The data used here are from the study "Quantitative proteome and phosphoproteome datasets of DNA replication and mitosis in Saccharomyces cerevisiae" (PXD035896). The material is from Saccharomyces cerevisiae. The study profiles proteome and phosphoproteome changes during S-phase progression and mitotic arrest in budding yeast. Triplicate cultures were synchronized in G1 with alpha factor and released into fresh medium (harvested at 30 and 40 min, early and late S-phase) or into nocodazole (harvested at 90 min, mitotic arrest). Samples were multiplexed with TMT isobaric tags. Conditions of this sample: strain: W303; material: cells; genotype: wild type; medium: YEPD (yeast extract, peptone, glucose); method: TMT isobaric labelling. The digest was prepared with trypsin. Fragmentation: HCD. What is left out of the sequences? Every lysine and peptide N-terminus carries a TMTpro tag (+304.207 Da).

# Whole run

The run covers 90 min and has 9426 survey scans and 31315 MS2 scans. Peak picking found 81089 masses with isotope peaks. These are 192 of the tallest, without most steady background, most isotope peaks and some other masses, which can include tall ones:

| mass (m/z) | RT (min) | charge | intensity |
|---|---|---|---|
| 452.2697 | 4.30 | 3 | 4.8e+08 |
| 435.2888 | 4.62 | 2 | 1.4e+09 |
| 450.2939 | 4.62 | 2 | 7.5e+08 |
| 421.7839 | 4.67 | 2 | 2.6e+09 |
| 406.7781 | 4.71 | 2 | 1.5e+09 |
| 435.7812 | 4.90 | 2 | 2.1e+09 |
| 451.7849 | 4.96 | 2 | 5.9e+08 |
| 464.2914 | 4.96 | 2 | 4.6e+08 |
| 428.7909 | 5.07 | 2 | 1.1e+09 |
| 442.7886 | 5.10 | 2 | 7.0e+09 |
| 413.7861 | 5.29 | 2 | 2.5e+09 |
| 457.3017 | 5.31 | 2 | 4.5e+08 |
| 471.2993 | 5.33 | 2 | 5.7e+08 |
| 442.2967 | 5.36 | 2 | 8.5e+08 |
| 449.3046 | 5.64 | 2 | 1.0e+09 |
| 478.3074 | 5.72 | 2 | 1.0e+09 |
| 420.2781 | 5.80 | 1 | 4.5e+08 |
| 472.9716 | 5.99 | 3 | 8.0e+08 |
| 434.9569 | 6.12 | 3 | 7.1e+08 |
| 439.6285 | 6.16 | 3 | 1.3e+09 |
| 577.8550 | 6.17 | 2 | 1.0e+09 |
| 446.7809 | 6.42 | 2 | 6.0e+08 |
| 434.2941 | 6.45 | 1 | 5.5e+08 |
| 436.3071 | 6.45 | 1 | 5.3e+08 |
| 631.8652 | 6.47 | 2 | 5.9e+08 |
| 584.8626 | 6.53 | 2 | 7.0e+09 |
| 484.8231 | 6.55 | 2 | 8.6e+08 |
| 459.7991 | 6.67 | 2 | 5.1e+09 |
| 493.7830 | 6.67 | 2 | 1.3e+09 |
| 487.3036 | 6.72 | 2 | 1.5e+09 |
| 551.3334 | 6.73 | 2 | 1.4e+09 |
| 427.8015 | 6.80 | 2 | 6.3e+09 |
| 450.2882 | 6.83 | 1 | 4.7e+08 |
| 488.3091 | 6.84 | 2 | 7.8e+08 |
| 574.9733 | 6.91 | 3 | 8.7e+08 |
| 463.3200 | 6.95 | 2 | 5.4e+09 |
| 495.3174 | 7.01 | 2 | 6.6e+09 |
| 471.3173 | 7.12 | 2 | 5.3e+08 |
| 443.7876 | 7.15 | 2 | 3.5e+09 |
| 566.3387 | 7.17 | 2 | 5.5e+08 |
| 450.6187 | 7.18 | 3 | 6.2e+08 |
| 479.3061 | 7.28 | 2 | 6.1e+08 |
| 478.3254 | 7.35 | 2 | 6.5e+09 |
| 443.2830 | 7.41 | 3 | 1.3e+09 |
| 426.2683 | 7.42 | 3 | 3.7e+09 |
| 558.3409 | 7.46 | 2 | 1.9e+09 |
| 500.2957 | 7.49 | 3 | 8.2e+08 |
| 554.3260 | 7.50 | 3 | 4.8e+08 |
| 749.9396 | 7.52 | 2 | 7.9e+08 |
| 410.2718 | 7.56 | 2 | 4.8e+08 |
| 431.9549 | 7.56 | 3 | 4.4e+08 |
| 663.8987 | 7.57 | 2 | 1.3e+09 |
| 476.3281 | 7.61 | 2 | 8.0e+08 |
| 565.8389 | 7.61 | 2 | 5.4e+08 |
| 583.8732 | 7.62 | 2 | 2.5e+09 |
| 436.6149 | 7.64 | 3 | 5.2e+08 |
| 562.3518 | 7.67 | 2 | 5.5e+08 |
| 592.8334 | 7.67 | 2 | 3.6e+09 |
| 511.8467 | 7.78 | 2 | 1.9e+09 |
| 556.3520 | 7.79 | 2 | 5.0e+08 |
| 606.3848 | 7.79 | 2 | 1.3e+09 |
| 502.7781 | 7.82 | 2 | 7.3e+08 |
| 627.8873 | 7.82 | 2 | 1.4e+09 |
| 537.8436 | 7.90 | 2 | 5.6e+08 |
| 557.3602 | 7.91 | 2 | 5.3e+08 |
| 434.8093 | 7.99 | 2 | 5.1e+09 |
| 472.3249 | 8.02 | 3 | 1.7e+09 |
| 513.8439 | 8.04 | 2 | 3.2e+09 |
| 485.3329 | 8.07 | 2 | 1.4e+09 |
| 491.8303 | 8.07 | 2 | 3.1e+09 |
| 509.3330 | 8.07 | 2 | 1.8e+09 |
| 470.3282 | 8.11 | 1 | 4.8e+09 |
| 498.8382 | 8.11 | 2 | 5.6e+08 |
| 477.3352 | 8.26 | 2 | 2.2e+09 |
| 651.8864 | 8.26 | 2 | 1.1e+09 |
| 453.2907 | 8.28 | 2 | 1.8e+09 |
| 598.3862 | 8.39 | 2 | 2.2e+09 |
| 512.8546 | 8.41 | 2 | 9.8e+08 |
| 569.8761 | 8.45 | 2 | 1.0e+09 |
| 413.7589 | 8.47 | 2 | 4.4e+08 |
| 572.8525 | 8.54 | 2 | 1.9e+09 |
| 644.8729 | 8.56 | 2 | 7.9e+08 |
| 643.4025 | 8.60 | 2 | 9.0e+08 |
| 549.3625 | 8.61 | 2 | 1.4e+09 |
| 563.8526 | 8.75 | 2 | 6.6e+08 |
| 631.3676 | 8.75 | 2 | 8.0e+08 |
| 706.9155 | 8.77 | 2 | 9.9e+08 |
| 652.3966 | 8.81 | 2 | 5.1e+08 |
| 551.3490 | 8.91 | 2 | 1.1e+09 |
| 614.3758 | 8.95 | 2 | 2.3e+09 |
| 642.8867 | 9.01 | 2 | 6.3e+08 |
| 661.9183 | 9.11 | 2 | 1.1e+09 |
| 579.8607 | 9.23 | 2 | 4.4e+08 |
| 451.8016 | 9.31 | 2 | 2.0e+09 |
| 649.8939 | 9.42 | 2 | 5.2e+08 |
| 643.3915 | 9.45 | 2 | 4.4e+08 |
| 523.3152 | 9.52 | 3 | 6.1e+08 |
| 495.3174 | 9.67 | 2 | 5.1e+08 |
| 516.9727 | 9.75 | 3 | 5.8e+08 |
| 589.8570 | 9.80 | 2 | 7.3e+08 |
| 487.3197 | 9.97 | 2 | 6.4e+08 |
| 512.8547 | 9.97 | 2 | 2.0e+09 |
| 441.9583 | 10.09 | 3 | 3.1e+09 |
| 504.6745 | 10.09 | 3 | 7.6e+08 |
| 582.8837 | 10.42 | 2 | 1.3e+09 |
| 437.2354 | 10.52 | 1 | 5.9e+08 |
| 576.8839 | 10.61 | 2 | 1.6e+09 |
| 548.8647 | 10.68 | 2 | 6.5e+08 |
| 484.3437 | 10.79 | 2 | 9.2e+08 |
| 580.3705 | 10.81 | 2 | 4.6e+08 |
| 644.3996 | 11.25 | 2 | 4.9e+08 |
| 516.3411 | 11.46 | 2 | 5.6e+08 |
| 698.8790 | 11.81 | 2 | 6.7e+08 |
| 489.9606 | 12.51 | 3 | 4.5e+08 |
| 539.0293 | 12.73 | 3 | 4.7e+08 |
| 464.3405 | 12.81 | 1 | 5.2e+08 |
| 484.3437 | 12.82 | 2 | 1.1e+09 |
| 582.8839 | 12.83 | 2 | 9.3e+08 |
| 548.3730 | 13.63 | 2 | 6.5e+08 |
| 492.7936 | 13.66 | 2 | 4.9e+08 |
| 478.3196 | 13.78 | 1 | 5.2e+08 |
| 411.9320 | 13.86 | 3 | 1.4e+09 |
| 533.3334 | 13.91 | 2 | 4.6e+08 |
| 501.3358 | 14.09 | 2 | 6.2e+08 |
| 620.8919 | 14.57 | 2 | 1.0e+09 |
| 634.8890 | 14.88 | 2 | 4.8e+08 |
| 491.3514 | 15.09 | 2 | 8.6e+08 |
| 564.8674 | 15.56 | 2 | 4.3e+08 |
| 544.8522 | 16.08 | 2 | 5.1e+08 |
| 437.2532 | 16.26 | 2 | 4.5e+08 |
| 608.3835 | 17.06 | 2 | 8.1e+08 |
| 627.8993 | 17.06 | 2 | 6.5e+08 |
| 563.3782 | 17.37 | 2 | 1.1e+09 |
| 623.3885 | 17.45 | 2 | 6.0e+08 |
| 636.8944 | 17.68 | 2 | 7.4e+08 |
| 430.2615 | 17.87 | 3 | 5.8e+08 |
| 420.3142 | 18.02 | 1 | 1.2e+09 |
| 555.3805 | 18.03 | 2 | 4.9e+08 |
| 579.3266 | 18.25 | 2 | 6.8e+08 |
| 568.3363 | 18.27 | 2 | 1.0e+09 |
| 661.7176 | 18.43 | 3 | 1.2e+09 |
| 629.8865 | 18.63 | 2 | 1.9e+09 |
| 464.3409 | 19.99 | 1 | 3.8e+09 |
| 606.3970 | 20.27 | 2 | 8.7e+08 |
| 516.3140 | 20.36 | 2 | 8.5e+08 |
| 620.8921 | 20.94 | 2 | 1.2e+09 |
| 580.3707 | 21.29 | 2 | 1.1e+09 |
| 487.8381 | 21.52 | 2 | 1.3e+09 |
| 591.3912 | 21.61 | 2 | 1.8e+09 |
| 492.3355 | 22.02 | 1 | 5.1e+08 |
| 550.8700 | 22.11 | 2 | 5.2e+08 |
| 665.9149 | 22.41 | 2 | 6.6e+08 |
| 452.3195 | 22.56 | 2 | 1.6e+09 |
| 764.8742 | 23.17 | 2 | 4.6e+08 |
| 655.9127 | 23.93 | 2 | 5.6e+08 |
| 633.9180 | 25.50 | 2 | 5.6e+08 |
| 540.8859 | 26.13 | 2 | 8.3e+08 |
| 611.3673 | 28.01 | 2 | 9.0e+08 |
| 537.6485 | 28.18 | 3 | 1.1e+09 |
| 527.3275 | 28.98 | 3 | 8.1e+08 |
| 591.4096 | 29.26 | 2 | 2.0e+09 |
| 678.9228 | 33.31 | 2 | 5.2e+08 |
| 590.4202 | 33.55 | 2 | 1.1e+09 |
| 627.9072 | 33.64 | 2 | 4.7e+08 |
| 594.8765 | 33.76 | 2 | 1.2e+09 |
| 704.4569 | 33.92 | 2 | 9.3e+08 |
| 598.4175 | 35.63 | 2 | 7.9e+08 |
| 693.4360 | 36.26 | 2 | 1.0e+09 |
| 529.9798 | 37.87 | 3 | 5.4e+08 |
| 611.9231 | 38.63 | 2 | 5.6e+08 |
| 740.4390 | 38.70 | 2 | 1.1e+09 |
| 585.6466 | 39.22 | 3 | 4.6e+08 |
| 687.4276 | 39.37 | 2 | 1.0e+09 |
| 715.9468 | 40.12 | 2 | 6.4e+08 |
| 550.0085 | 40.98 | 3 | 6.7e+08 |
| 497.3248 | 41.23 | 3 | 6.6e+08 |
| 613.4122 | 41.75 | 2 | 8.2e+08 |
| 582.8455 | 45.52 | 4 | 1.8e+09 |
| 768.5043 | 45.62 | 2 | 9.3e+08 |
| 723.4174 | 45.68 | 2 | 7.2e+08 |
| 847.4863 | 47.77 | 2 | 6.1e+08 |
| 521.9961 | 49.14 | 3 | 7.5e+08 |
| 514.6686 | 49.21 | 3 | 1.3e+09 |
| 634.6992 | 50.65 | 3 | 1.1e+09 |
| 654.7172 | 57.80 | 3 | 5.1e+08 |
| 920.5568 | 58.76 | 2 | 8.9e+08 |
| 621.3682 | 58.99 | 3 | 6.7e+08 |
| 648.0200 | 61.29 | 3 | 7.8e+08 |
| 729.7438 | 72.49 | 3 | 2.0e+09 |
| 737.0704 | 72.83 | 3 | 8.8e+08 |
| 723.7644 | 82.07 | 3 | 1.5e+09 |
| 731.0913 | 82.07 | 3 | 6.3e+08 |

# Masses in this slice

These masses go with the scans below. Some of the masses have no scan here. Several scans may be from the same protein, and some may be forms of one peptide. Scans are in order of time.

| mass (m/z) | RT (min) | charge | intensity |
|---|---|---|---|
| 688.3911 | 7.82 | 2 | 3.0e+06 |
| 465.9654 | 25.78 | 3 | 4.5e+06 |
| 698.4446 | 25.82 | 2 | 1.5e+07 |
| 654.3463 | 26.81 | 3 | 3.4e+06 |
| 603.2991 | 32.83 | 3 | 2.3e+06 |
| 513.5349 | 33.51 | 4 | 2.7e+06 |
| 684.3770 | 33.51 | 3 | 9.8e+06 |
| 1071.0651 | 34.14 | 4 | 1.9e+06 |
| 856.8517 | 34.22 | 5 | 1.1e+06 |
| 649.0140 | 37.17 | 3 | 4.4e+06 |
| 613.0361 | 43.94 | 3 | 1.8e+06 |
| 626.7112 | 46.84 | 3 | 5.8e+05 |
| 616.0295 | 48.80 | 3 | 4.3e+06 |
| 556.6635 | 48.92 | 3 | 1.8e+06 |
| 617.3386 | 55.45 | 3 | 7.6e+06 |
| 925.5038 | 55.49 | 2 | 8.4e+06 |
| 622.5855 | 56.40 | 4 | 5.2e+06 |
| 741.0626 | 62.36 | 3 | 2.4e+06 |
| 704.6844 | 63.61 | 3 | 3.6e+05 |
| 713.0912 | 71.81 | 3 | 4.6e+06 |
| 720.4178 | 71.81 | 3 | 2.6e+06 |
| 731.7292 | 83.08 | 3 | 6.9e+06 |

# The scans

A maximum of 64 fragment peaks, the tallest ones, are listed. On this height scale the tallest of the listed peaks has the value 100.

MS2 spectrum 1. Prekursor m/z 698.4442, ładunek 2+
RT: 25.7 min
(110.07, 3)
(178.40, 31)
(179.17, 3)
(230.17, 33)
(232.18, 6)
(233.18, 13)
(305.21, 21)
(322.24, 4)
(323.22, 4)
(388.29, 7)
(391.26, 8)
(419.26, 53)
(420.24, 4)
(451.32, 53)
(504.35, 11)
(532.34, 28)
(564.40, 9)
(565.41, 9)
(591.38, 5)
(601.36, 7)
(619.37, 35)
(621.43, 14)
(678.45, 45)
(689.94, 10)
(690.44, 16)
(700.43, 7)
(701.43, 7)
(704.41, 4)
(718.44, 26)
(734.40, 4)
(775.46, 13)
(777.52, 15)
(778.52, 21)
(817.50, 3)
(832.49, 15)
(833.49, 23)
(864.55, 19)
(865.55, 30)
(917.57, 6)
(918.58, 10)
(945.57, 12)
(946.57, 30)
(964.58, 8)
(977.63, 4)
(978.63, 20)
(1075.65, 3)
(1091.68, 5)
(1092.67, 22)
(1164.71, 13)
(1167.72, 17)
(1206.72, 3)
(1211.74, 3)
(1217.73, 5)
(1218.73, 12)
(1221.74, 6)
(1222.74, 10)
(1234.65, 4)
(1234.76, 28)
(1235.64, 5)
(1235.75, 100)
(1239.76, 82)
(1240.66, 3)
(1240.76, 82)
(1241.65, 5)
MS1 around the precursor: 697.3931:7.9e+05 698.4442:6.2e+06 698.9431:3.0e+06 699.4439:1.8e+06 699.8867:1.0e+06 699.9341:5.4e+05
Plausible peptides:
  NLSVGGLK (firm)
Protein: Protein THO1 (THO1, P40040)
Marked peaks:
mz,ion
451.32,y1
564.40,y2
621.43,y3
678.45,y4
777.52,y5
864.55,y6
977.63,y7
419.26,b1
532.34,b2
619.37,b3
718.44,b4
775.46,b5
832.49,b6
945.57,b7
601.36,b3-H2O
700.43,b4-H2O
391.26,a1
504.35,a2
591.38,a3
917.57,a7
305.21,whole tag

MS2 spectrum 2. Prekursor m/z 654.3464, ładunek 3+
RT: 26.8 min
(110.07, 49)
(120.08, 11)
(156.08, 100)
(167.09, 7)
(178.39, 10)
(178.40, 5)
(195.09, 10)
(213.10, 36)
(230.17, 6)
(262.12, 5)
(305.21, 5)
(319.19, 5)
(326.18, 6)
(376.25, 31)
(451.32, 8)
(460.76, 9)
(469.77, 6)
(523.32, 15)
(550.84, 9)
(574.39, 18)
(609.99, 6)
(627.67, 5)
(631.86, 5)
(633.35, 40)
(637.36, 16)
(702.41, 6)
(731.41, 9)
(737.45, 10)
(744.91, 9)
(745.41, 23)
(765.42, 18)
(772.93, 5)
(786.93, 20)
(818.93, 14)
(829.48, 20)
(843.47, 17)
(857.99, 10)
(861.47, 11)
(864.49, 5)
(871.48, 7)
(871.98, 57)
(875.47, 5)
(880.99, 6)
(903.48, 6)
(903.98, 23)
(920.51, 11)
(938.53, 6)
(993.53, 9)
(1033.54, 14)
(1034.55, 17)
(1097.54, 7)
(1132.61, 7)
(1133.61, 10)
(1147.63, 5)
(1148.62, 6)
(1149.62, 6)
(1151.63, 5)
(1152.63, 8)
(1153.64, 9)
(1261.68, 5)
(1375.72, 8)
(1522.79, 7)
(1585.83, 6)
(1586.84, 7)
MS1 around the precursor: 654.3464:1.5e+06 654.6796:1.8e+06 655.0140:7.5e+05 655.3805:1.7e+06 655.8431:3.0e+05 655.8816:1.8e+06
Plausible peptides:
  AFNQVEIRPEM(ox)LGH (firm)
Protein: Small ribosomal subunit protein uS19 (RPS15, Q01855)
Marked peaks:
mz,ion
156.08,y1
213.10,y2
326.18,y3
1097.54,y9
376.25,b1
523.32,b2
637.36,b3
765.42,b4
864.49,b5
993.53,b6
631.86,b8^2
744.91,b10^2
903.48,b13^2
195.09,y2-H2O
1033.54,y9-CH4SO
1132.61,y10-CH4SO
110.07,imm(H)
120.08,imm(F)
305.21,whole tag
1034.55,y9-CH4SO M+1
1133.61,y10-CH4SO M+1

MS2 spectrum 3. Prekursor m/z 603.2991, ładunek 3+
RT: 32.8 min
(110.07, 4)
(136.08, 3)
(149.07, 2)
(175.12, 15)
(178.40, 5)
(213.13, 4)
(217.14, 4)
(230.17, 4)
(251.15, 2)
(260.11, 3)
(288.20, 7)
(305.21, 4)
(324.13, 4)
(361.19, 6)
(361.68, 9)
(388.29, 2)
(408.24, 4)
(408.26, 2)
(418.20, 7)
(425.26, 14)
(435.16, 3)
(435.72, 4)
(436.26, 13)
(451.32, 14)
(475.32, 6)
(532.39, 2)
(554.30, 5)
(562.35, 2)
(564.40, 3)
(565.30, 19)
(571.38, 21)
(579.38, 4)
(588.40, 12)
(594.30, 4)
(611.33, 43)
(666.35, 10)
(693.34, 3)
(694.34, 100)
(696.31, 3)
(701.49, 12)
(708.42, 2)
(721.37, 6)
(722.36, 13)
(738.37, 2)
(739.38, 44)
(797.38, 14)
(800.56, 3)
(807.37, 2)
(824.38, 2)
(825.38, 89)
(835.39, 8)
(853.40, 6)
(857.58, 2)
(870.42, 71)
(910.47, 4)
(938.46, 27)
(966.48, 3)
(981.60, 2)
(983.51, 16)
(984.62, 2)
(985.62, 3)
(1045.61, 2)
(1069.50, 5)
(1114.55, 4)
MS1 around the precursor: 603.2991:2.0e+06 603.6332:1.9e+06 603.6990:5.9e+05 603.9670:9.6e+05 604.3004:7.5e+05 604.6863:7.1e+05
Plausible peptides:
  MEEMIMQGEHLR (firm)
Protein: Regulator of Ty1 transposition protein 105 (RTT105, P40063)
Marked peaks:
mz,ion
175.12,y1
288.20,y2
425.26,y3
213.13,y3^2
554.30,y4
611.33,y5
739.38,y6
870.42,y7
435.72,y7^2
983.51,y8
1114.55,y9
436.26,b1
565.30,b2
694.34,b3
825.38,b4
938.46,b5
1069.50,b6
408.24,y3-NH3
594.30,y5-NH3
721.37,y6-H2O
722.36,y6-NH3
361.19,y6-H2O^2
361.68,y6-NH3^2
853.40,y7-NH3
966.48,y8-NH3
807.37,b4-H2O
408.26,a1
666.35,a3
797.38,a4
910.47,a5
251.15,int(HL)
260.11,int(MQ)
324.13,int(GEH)
110.07,imm(H)
305.21,whole tag

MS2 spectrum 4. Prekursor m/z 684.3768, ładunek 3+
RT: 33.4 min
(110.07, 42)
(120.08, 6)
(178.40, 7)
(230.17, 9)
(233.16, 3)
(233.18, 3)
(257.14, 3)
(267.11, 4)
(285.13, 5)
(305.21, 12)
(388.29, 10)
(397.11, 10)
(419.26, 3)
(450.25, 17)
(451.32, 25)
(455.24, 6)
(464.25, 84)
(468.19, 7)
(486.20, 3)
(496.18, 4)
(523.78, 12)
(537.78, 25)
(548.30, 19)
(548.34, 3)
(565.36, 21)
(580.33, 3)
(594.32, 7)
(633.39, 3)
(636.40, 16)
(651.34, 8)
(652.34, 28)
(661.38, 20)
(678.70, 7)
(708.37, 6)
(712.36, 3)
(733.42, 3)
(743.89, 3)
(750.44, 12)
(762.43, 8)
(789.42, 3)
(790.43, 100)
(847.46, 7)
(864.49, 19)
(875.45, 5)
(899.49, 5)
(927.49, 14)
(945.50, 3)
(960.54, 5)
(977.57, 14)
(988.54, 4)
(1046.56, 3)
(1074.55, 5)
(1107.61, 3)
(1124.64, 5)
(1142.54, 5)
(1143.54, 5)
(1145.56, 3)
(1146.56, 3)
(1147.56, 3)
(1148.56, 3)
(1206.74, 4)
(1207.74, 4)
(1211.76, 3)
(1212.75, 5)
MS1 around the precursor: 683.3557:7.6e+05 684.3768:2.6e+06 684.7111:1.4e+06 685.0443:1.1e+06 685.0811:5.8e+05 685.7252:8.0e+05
Plausible peptides:
  NELEHFLNNANK (firm)
Protein: Regulator of Ty1 transposition protein 105 (RTT105, P40063)
Marked peaks:
mz,ion
451.32,y1
565.36,y2
636.40,y3
750.44,y4
864.49,y5
977.57,y6
1124.64,y7
419.26,b1
548.30,b2
661.38,b3
790.43,b4
927.49,b5
464.25,b5^2
1074.55,b6
537.78,b6^2
594.32,b7^2
651.34,b8^2
708.37,b9^2
743.89,b10^2
548.34,y2-NH3
733.42,y4-NH3
847.46,y5-NH3
960.54,y6-NH3
1107.61,y7-NH3
455.24,b5-H2O^2
633.39,a3
762.43,a4
899.49,a5
1046.56,a6
678.70,precursor-NH3^3
257.14,int(HF-CO)
267.11,int(EH)
285.13,int(HF)
110.07,imm(H)
120.08,imm(F)
305.21,whole tag

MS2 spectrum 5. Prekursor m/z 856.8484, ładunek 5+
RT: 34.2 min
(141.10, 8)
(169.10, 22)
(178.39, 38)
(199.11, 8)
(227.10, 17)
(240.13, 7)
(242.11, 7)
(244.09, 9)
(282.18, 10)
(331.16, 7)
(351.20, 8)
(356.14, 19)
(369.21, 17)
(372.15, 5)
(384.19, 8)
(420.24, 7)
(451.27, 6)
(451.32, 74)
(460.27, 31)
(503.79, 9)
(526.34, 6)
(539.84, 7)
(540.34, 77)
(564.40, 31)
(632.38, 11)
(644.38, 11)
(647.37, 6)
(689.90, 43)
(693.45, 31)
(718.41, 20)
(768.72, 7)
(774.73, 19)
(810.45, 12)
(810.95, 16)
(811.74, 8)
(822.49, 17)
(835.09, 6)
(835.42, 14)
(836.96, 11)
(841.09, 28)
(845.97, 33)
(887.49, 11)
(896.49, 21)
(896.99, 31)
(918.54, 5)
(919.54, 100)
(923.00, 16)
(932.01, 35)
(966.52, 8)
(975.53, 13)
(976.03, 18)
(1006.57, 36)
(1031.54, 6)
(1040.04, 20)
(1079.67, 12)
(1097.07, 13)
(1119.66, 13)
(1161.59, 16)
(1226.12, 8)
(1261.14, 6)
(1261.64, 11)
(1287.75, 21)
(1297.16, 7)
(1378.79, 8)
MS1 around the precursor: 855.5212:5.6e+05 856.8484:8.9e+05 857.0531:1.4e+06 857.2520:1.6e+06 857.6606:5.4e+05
Plausible peptides:
  DVQKPSDGPSATASENEQAAASTAAPALSPEEIK (firm)
Protein: Protein THO1 (THO1, P40040)
Marked peaks:
mz,ion
451.32,y1
564.40,y2
693.45,y3
822.49,y4
919.54,y5
460.27,y5^2
1006.57,y6
503.79,y6^2
1119.66,y7
1287.75,y9
644.38,y9^2
420.24,b1
647.37,b3
1079.67,b4
540.34,b4^2
632.38,b6^2
1378.79,b7
689.90,b7^2
718.41,b8^2
810.45,b10^2
845.97,b11^2
896.49,b12^2
932.01,b13^2
975.53,b14^2
1040.04,b15^2
1097.07,b16^2
1161.59,b17^2
1261.14,b19^2
451.27,y5-H2O^2
836.96,b11-H2O^2
887.49,b12-H2O^2
923.00,b13-H2O^2
966.52,b14-H2O^2
1031.54,b15-NH3^2
141.10,int(AP-CO)
169.10,int(AP)
199.11,int(PE-CO)
227.10,int(PE)
240.13,int(AAP)
242.11,int(GPS)
244.09,int(EN)
282.18,int(PAL)
331.16,int(SATA)
356.14,int(PEE)
369.21,int(PALS)
372.15,int(NEQ)
810.95,b10^2 M+1
896.99,b12^2 M+1
976.03,b14^2 M+1
1261.64,b19^2 M+1

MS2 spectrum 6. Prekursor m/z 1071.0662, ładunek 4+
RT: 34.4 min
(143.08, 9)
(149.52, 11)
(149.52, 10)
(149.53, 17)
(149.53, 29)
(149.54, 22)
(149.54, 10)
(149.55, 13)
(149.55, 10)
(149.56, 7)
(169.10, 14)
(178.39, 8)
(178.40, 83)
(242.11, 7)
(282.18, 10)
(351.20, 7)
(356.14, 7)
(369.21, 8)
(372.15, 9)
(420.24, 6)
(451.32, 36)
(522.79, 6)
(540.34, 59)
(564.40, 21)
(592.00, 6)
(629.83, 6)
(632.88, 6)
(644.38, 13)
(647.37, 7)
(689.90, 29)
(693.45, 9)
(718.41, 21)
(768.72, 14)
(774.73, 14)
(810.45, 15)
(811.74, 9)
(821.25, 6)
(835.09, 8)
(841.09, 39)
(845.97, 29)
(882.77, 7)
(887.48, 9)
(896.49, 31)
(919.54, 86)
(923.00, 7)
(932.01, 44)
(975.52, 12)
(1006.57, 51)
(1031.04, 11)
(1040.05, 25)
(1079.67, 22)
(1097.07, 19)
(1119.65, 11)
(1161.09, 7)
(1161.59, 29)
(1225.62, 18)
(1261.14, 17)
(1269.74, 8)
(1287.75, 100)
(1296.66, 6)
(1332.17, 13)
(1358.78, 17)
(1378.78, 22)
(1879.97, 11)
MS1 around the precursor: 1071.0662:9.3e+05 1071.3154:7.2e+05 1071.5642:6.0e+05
Plausible peptides:
  DVQKPSDGPSATASENEQAAASTAAPALSPEEIK with an M+1 precursor (firm)
Protein: Protein THO1 (THO1, P40040)
Marked peaks:
mz,ion
451.32,y1
564.40,y2
693.45,y3
919.54,y5
1006.57,y6
1119.65,y7
1287.75,y9
644.38,y9^2
1358.78,y10
420.24,b1
647.37,b3
1079.67,b4
540.34,b4^2
1378.78,b7
689.90,b7^2
718.41,b8^2
810.45,b10^2
845.97,b11^2
896.49,b12^2
932.01,b13^2
975.52,b14^2
1040.05,b15^2
1097.07,b16^2
1161.59,b17^2
1225.62,b18^2
1261.14,b19^2
1296.66,b20^2
1332.17,b21^2
1269.74,y9-H2O
887.48,b12-H2O^2
923.00,b13-H2O^2
1031.04,b15-H2O^2
143.08,int(AA)
169.10,int(AP)
242.11,int(GPS)
282.18,int(PAL)
356.14,int(PEE)
369.21,int(PALS)
372.15,int(NEQ)

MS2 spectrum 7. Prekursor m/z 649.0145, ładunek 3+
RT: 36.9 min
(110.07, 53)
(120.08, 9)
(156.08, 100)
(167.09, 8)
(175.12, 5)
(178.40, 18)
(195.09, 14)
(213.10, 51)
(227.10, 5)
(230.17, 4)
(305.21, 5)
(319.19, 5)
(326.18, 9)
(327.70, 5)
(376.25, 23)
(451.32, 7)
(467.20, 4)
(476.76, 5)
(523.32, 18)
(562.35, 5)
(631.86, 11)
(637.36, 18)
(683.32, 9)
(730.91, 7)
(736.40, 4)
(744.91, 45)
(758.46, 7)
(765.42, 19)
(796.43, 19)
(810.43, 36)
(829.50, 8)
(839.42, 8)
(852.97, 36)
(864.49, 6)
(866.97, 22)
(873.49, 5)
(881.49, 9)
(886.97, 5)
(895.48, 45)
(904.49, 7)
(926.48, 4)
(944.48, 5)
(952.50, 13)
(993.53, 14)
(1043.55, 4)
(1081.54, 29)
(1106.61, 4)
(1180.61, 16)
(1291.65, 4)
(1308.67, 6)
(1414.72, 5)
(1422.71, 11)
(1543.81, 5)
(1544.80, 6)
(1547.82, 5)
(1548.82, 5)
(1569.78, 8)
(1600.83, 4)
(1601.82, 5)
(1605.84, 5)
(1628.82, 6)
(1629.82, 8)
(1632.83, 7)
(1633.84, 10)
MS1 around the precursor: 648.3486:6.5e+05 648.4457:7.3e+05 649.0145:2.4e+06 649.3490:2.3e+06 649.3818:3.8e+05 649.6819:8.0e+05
Compared with scan 2, the neutral mass is about 16.00 Da lighter. Shared peaks include scan 2's b4, b5, b6, b8^2, b10^2, y1, y2 and y3. Shifted by that mass, divided by the ion's charge: that scan's b13^2 to 895.48, y9 to 1081.54.
Plausible peptides:
  AFNQVEIRPEMLGH (firm)
Protein: Small ribosomal subunit protein uS19 (RPS15, Q01855)
Marked peaks:
mz,ion
156.08,y1
213.10,y2
326.18,y3
683.32,y6
839.42,y7
952.50,y8
476.76,y8^2
1081.54,y9
1180.61,y10
1308.67,y11
1422.71,y12
1569.78,y13
376.25,b1
523.32,b2
637.36,b3
765.42,b4
864.49,b5
993.53,b6
1106.61,b7
631.86,b8^2
744.91,b10^2
810.43,b11^2
866.97,b12^2
895.48,b13^2
195.09,y2-H2O
1291.65,y11-NH3
736.40,b10-NH3^2
886.97,b13-NH3^2
227.10,int(PE)
110.07,imm(H)
120.08,imm(F)
305.21,whole tag

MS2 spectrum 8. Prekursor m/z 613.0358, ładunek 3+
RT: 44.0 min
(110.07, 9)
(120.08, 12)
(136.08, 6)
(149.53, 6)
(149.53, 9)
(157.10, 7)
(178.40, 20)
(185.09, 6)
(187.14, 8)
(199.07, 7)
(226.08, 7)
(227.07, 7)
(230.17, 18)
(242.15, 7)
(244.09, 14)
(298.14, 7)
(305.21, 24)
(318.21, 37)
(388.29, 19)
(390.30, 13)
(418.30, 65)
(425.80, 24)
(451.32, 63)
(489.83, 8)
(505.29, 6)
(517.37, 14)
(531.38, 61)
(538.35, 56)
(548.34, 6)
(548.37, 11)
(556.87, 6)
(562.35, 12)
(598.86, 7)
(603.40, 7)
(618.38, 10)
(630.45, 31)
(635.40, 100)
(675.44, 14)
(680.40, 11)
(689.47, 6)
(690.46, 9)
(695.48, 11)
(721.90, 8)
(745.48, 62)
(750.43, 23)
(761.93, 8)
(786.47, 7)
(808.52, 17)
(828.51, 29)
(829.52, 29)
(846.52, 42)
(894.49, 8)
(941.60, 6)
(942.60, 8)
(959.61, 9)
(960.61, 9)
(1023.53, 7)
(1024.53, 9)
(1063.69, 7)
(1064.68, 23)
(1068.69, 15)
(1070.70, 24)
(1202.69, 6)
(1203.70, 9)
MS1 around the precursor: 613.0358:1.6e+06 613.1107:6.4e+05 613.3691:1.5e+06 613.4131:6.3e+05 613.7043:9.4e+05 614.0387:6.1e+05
Plausible peptides:
  LIVDTLQDPSK (firm)
Protein: [NU+] prion formation protein 1 (NEW1, Q08972)
Marked peaks:
mz,ion
451.32,y1
538.35,y2
635.40,y3
318.21,y3^2
750.43,y4
418.30,b1
531.38,b2
630.45,b3
745.48,b4
846.52,b5
959.61,b6
1202.69,b8
618.38,y3-NH3
828.51,b5-H2O
941.60,b6-H2O
390.30,a1
157.10,int(PS-CO)
185.09,int(PS)
242.15,int(LQ)
244.09,int(QD)
305.21,whole tag
829.52,b5-H2O M+1
960.61,b6 M+1

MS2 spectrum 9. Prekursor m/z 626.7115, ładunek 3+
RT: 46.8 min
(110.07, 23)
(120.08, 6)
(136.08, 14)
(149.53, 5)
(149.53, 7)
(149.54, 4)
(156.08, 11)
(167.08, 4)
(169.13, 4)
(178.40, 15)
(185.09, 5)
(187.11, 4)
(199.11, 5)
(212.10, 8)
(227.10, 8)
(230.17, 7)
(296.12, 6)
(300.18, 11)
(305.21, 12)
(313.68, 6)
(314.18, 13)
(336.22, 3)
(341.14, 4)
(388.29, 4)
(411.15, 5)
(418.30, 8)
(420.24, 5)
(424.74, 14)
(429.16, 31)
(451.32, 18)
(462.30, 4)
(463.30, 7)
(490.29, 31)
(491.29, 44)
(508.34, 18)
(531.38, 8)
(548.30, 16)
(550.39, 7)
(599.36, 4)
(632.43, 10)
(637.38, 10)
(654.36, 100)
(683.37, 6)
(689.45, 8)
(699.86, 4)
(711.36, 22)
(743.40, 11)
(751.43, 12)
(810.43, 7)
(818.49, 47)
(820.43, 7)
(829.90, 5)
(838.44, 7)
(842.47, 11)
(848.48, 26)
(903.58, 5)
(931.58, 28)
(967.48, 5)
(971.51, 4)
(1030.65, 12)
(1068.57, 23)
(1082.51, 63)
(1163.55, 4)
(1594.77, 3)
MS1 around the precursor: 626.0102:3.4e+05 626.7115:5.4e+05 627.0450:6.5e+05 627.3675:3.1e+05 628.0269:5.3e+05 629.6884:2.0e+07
Plausible peptides:
  LLTGELVPNEGK (firm)
Protein: [NU+] prion formation protein 1 (NEW1, Q08972)
Marked peaks:
mz,ion
451.32,y1
508.34,y2
637.38,y3
751.43,y4
848.48,y5
424.74,y5^2
418.30,b1
531.38,b2
632.43,b3
689.45,b4
818.49,b5
931.58,b6
1030.65,b7
903.58,a6
341.14,int(PNE)
305.21,whole tag

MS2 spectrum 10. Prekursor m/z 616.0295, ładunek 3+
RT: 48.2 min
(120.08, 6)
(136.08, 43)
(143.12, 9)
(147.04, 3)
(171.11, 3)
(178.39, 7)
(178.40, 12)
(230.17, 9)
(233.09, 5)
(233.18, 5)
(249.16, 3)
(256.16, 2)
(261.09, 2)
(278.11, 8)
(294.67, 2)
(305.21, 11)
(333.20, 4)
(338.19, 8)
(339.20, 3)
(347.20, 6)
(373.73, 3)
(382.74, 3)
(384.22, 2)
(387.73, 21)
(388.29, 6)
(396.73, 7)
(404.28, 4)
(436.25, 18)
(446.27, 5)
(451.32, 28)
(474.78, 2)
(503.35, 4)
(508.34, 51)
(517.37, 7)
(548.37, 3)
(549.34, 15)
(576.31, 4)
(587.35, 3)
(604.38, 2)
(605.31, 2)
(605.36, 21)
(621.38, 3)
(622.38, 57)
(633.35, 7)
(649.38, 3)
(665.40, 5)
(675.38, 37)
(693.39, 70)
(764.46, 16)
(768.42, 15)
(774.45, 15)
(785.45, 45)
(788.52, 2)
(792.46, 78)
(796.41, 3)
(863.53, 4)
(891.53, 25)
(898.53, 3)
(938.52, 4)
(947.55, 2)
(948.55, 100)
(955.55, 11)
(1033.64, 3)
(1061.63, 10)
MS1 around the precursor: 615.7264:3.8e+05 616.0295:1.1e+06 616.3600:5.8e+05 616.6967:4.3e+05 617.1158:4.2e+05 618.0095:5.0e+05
Plausible peptides:
  MIGSVVGIYNGK (firm)
Protein: Small ribosomal subunit protein uS19 (RPS15, Q01855)
Marked peaks:
mz,ion
451.32,y1
508.34,y2
622.38,y3
785.45,y4
898.53,y5
955.55,y6
436.25,b1
549.34,b2
693.39,b4
792.46,b5
891.53,b6
948.55,b7
1061.63,b8
605.36,y3-NH3
768.42,y4-NH3
938.52,y6-NH3
675.38,b4-H2O
774.45,b5-H2O
665.40,a4
764.46,a5
863.53,a6
1033.64,a8
143.12,int(IG-CO)
171.11,int(IG)
256.16,int(VVG)
278.11,int(YN)
136.08,imm(Y)
305.21,whole tag

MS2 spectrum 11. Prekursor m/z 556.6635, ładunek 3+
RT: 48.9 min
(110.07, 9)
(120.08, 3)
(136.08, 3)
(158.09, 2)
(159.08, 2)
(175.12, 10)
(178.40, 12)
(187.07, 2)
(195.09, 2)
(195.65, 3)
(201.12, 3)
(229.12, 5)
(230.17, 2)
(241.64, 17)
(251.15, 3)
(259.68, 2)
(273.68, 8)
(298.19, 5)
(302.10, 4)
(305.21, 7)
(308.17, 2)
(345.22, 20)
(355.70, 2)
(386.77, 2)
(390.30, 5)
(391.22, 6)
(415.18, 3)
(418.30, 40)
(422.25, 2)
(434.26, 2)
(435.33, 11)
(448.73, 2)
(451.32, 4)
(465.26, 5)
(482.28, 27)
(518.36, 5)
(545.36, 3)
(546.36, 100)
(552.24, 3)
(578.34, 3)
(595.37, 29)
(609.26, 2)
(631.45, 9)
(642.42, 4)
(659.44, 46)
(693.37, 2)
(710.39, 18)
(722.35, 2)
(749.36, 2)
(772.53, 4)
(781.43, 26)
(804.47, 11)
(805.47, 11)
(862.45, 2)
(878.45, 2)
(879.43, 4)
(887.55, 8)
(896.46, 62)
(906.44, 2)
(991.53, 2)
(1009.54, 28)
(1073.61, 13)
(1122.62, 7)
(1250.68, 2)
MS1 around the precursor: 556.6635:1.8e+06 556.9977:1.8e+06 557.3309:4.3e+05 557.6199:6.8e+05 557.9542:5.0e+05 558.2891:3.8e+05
Plausible peptides:
  LQILDADIHGLR (firm)
Protein: Protein ATP12, mitochondrial (ATP12, P22135)
Marked peaks:
mz,ion
175.12,y1
345.22,y3
482.28,y4
241.64,y4^2
595.37,y5
298.19,y5^2
710.39,y6
355.70,y6^2
781.43,y7
391.22,y7^2
896.46,y8
448.73,y8^2
1009.54,y9
1122.62,y10
1250.68,y11
418.30,b1
546.36,b2
659.44,b3
772.53,b4
887.55,b5
1073.61,b7
158.09,y1-NH3
465.26,y4-NH3
578.34,y5-NH3
693.37,y6-NH3
878.45,y8-H2O
879.43,y8-NH3
991.53,y9-H2O
642.42,b3-NH3
390.30,a1
518.36,a2
631.45,a3
159.08,int(DA-CO)
187.07,int(DA)
195.09,int(HG)
201.12,int(LD-CO)
229.12,int(LD)
251.15,int(IH)
302.10,int(DAD)
308.17,int(IHG)
415.18,int(LDAD)
110.07,imm(H)
305.21,whole tag

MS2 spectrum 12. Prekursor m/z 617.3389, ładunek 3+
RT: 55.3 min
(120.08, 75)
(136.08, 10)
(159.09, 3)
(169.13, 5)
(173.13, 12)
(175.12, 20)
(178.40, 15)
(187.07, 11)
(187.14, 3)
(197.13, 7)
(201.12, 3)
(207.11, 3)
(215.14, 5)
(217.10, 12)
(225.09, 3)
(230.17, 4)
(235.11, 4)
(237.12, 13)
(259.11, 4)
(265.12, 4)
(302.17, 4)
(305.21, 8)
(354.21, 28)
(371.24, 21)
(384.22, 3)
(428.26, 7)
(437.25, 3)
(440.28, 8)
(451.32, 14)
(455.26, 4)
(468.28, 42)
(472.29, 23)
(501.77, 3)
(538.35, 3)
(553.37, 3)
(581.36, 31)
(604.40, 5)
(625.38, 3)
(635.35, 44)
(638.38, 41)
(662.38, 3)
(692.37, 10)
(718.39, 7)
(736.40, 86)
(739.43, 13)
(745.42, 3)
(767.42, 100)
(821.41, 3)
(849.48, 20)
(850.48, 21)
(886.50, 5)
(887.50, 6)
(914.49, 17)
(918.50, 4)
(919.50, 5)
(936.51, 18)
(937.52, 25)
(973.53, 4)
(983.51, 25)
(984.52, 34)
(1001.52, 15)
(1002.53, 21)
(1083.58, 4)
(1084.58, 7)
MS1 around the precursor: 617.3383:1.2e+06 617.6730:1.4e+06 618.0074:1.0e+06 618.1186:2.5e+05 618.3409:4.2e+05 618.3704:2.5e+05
Plausible peptides:
  YLGEFSITYTPVR (firm)
Protein: Small ribosomal subunit protein uS19 (RPS15, Q01855)
Marked peaks:
mz,ion
175.12,y1
371.24,y3
472.29,y4
635.35,y5
736.40,y6
849.48,y7
936.51,y8
1083.58,y9
468.28,b1
581.36,b2
638.38,b3
767.42,b4
914.49,b5
1001.52,b6
354.21,y3-NH3
455.26,y4-NH3
718.39,y6-H2O
918.50,y8-H2O
983.51,b6-H2O
440.28,a1
553.37,a2
739.43,a4
886.50,a5
973.53,a6
169.13,int(PV-CO)
173.13,int(SI-CO)
187.07,int(GE)
187.14,int(IT-CO)
197.13,int(PV)
201.12,int(SI)
207.11,int(FS-CO)
215.14,int(IT)
217.10,int(FS-H2O)
235.11,int(FS)
237.12,int(TY-CO)
265.12,int(TY)
302.17,int(SIT)
120.08,imm(F)
136.08,imm(Y)
305.21,whole tag
850.48,y7 M+1
919.50,y8-H2O M+1

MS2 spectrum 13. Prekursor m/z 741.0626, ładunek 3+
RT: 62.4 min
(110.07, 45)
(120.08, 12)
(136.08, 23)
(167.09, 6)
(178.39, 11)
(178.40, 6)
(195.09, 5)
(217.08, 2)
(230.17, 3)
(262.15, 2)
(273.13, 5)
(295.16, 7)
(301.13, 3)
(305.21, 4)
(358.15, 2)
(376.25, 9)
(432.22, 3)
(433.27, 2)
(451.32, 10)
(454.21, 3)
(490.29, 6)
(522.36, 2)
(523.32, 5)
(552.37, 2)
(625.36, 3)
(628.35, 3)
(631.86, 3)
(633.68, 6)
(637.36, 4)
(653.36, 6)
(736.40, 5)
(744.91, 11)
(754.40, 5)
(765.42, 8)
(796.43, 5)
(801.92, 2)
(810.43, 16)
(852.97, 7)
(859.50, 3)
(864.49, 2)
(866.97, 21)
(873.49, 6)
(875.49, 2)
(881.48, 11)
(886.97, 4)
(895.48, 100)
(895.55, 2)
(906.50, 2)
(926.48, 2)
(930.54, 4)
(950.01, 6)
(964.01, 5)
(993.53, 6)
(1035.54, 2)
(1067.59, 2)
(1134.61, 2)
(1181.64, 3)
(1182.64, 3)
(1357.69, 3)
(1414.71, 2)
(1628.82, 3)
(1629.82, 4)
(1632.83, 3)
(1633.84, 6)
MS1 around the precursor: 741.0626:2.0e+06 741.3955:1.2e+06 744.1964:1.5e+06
Against scan 7, the neutral mass is about 276.14 Da heavier. The peaks in common include scan 7's b4, b5, b6, b8^2, b10^2, b11^2, b12^2 and b13^2. Shifted by that mass: scan 7's y1 to 432.22 (y3 here), y9 to 1357.69 (y11 here).
Plausible peptides:
  AFNQVEIRPEMLGHYL (firm)
Protein: Small ribosomal subunit protein uS19 (RPS15, Q01855)
Marked peaks:
mz,ion
295.16,y2
432.22,y3
1357.69,y11
376.25,b1
523.32,b2
637.36,b3
765.42,b4
864.49,b5
993.53,b6
631.86,b8^2
744.91,b10^2
810.43,b11^2
866.97,b12^2
895.48,b13^2
964.01,b14^2
736.40,b10-NH3^2
801.92,b11-NH3^2
886.97,b13-NH3^2
167.09,int(GH-CO)
195.09,int(GH)
273.13,int(HY-CO)
301.13,int(HY)
358.15,int(GHY)
110.07,imm(H)
120.08,imm(F)
136.08,imm(Y)
305.21,whole tag

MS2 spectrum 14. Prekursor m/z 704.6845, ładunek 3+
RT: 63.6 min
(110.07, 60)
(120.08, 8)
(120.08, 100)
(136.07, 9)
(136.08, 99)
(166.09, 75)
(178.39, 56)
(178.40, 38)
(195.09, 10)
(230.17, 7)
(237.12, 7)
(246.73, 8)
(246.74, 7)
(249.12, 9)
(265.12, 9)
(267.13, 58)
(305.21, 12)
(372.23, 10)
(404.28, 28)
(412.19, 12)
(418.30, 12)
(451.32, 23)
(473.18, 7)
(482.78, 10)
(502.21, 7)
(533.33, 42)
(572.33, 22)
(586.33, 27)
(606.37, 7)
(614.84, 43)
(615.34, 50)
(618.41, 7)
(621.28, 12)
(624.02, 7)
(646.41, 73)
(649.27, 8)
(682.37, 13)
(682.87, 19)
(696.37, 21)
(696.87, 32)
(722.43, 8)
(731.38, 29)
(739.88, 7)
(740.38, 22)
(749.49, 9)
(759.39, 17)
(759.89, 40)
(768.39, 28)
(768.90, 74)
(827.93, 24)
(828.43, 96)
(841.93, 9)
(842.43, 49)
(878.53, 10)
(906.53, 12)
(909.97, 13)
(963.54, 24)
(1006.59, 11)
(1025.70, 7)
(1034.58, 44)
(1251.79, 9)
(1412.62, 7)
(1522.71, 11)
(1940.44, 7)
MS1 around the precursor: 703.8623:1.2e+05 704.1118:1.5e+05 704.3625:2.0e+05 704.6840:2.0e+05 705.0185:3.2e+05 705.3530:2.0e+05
Plausible peptides:
  VELPYGAHGYSGFYTF (firm)
Protein: Proteasome subunit beta type-4 (PRE1, P22141)
Marked peaks:
mz,ion
166.09,y1
267.13,y2
404.28,b1
533.33,b2
646.41,b3
906.53,b5
963.54,b6
1034.58,b7
586.33,b8^2
614.84,b9^2
696.37,b10^2
739.88,b11^2
768.39,b12^2
841.93,b13^2
249.12,y2-H2O
412.19,y3-H2O
759.39,b12-H2O^2
618.41,a3
878.53,a5
1006.59,a7
195.09,int(HG)
237.12,int(YT-CO)
265.12,int(YT)
110.07,imm(H)
120.08,imm(F)
136.08,imm(Y)
305.21,whole tag
615.34,b9^2 M+1
696.87,b10^2 M+1

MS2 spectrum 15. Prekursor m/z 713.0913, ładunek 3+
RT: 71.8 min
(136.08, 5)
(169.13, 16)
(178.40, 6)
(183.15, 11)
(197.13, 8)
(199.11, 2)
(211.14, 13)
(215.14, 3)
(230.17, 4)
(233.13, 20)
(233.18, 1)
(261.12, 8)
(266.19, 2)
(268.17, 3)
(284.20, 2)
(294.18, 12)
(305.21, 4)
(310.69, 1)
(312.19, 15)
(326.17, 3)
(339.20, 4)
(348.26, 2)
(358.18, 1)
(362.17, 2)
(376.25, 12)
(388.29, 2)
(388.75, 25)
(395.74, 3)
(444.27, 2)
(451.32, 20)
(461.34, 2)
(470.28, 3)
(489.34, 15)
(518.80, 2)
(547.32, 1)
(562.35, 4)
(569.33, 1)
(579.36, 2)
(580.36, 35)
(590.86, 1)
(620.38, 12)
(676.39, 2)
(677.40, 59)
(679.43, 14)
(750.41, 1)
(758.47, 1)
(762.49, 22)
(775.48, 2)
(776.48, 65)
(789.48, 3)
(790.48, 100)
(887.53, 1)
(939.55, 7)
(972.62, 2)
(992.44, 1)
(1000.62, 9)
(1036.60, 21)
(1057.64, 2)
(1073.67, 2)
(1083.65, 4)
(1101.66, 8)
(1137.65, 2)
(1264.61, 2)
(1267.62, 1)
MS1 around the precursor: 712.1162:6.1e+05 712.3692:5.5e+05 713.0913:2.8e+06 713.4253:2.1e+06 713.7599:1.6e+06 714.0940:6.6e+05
Plausible peptides:
  AIMGLPLTPYPVEK (firm)
Protein: Multifunctional protein URA2 (URA2, P07259)
Marked peaks:
mz,ion
451.32,y1
580.36,y2
679.43,y3
776.48,y4
388.75,y4^2
939.55,y5
470.28,y5^2
1036.60,y6
518.80,y6^2
1137.65,y7
569.33,y7^2
376.25,b1
489.34,b2
620.38,b3
677.40,b4
790.48,b5
887.53,b6
1000.62,b7
1101.66,b8
562.35,y2-H2O
758.47,y4-H2O
1083.65,b8-H2O
348.26,a1
461.34,a2
762.49,a5
972.62,a7
1073.67,a8
169.13,int(PV-CO)
183.15,int(LP-CO)
197.13,int(PV)
199.11,int(TP)
211.14,int(LP)
215.14,int(LT)
233.13,int(PY-CO)
261.12,int(PY)
268.17,int(GLP)
294.18,int(PLT-H2O)
312.19,int(PLT)
326.17,int(PVE)
358.18,int(PYP)
362.17,int(TPY)
136.08,imm(Y)
305.21,whole tag

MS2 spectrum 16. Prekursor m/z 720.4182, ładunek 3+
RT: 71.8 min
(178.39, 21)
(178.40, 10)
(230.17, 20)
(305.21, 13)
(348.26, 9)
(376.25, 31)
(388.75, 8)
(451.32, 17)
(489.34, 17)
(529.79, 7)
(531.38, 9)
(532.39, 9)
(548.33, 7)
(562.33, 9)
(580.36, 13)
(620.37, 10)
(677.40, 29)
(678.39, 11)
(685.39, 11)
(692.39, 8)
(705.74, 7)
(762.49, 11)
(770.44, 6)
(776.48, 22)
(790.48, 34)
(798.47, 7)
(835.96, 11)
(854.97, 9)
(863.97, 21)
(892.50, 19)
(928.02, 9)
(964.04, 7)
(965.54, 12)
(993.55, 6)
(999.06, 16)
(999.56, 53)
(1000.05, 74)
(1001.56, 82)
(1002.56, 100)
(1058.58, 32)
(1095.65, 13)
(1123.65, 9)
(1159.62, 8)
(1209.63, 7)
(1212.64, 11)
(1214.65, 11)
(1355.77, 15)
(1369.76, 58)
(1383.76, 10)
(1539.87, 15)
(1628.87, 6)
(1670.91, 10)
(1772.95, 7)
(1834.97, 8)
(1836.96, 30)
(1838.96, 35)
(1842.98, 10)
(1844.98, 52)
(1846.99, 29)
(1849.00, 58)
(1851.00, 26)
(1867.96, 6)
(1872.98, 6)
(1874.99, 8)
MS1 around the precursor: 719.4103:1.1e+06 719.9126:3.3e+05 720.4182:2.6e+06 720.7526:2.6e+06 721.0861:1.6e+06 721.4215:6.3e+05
Plausible peptides: unknown

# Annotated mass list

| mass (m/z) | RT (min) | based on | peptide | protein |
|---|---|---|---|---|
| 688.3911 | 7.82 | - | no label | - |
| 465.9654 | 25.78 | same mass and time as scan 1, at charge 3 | NLSVGGLK | THO1 |
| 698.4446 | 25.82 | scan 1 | NLSVGGLK | THO1 |
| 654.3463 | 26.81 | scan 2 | AFNQVEIRPEM(ox)LGH | RPS15 |
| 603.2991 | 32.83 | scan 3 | MEEMIMQGEHLR | RTT105 |
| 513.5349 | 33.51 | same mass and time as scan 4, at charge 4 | NELEHFLNNANK | RTT105 |
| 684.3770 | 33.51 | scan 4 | NELEHFLNNANK | RTT105 |
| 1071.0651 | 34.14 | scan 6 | DVQKPSDGPSATASENEQAAASTAAPALSPEEIK with an M+1 precursor | THO1 |
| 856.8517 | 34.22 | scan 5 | DVQKPSDGPSATASENEQAAASTAAPALSPEEIK | THO1 |
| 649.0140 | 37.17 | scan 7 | AFNQVEIRPEMLGH | RPS15 |
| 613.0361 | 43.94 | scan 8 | LIVDTLQDPSK | NEW1 |
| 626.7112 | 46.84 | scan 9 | LLTGELVPNEGK | NEW1 |
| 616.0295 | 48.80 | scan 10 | MIGSVVGIYNGK | RPS15 |
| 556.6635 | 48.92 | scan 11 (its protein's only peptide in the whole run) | LQILDADIHGLR | ATP12 (rests on one peptide) |
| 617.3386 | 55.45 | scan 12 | YLGEFSITYTPVR | RPS15 |
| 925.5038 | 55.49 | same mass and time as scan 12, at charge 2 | YLGEFSITYTPVR | RPS15 |
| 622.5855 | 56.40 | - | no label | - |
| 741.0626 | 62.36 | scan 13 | AFNQVEIRPEMLGHYL | RPS15 |
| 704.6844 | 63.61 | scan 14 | VELPYGAHGYSGFYTF | PRE1 |
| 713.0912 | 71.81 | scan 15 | AIMGLPLTPYPVEK | URA2 |
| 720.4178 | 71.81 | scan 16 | no label | - |
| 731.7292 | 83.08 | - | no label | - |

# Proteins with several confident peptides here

- Scans 1, 5 and 6: 2 peptides of Protein THO1 (THO1, P40040). These scans cover residues 20-27 and 93-126 of its 218 residues.
- Scans 2, 7, 10, 12 and 13: 4 peptides of Small ribosomal subunit protein uS19 (RPS15, Q01855). These scans cover residues 89-127 of its 142 residues.
- Scans 3 and 4: 2 peptides of Regulator of Ty1 transposition protein 105 (RTT105, P40063). These scans cover residues 126-137 and 184-195 of its 208 residues.
- Scans 8 and 9: 2 peptides of [NU+] prion formation protein 1 (NEW1, Q08972). These scans cover residues 351-361 and 858-869 of its 1196 residues.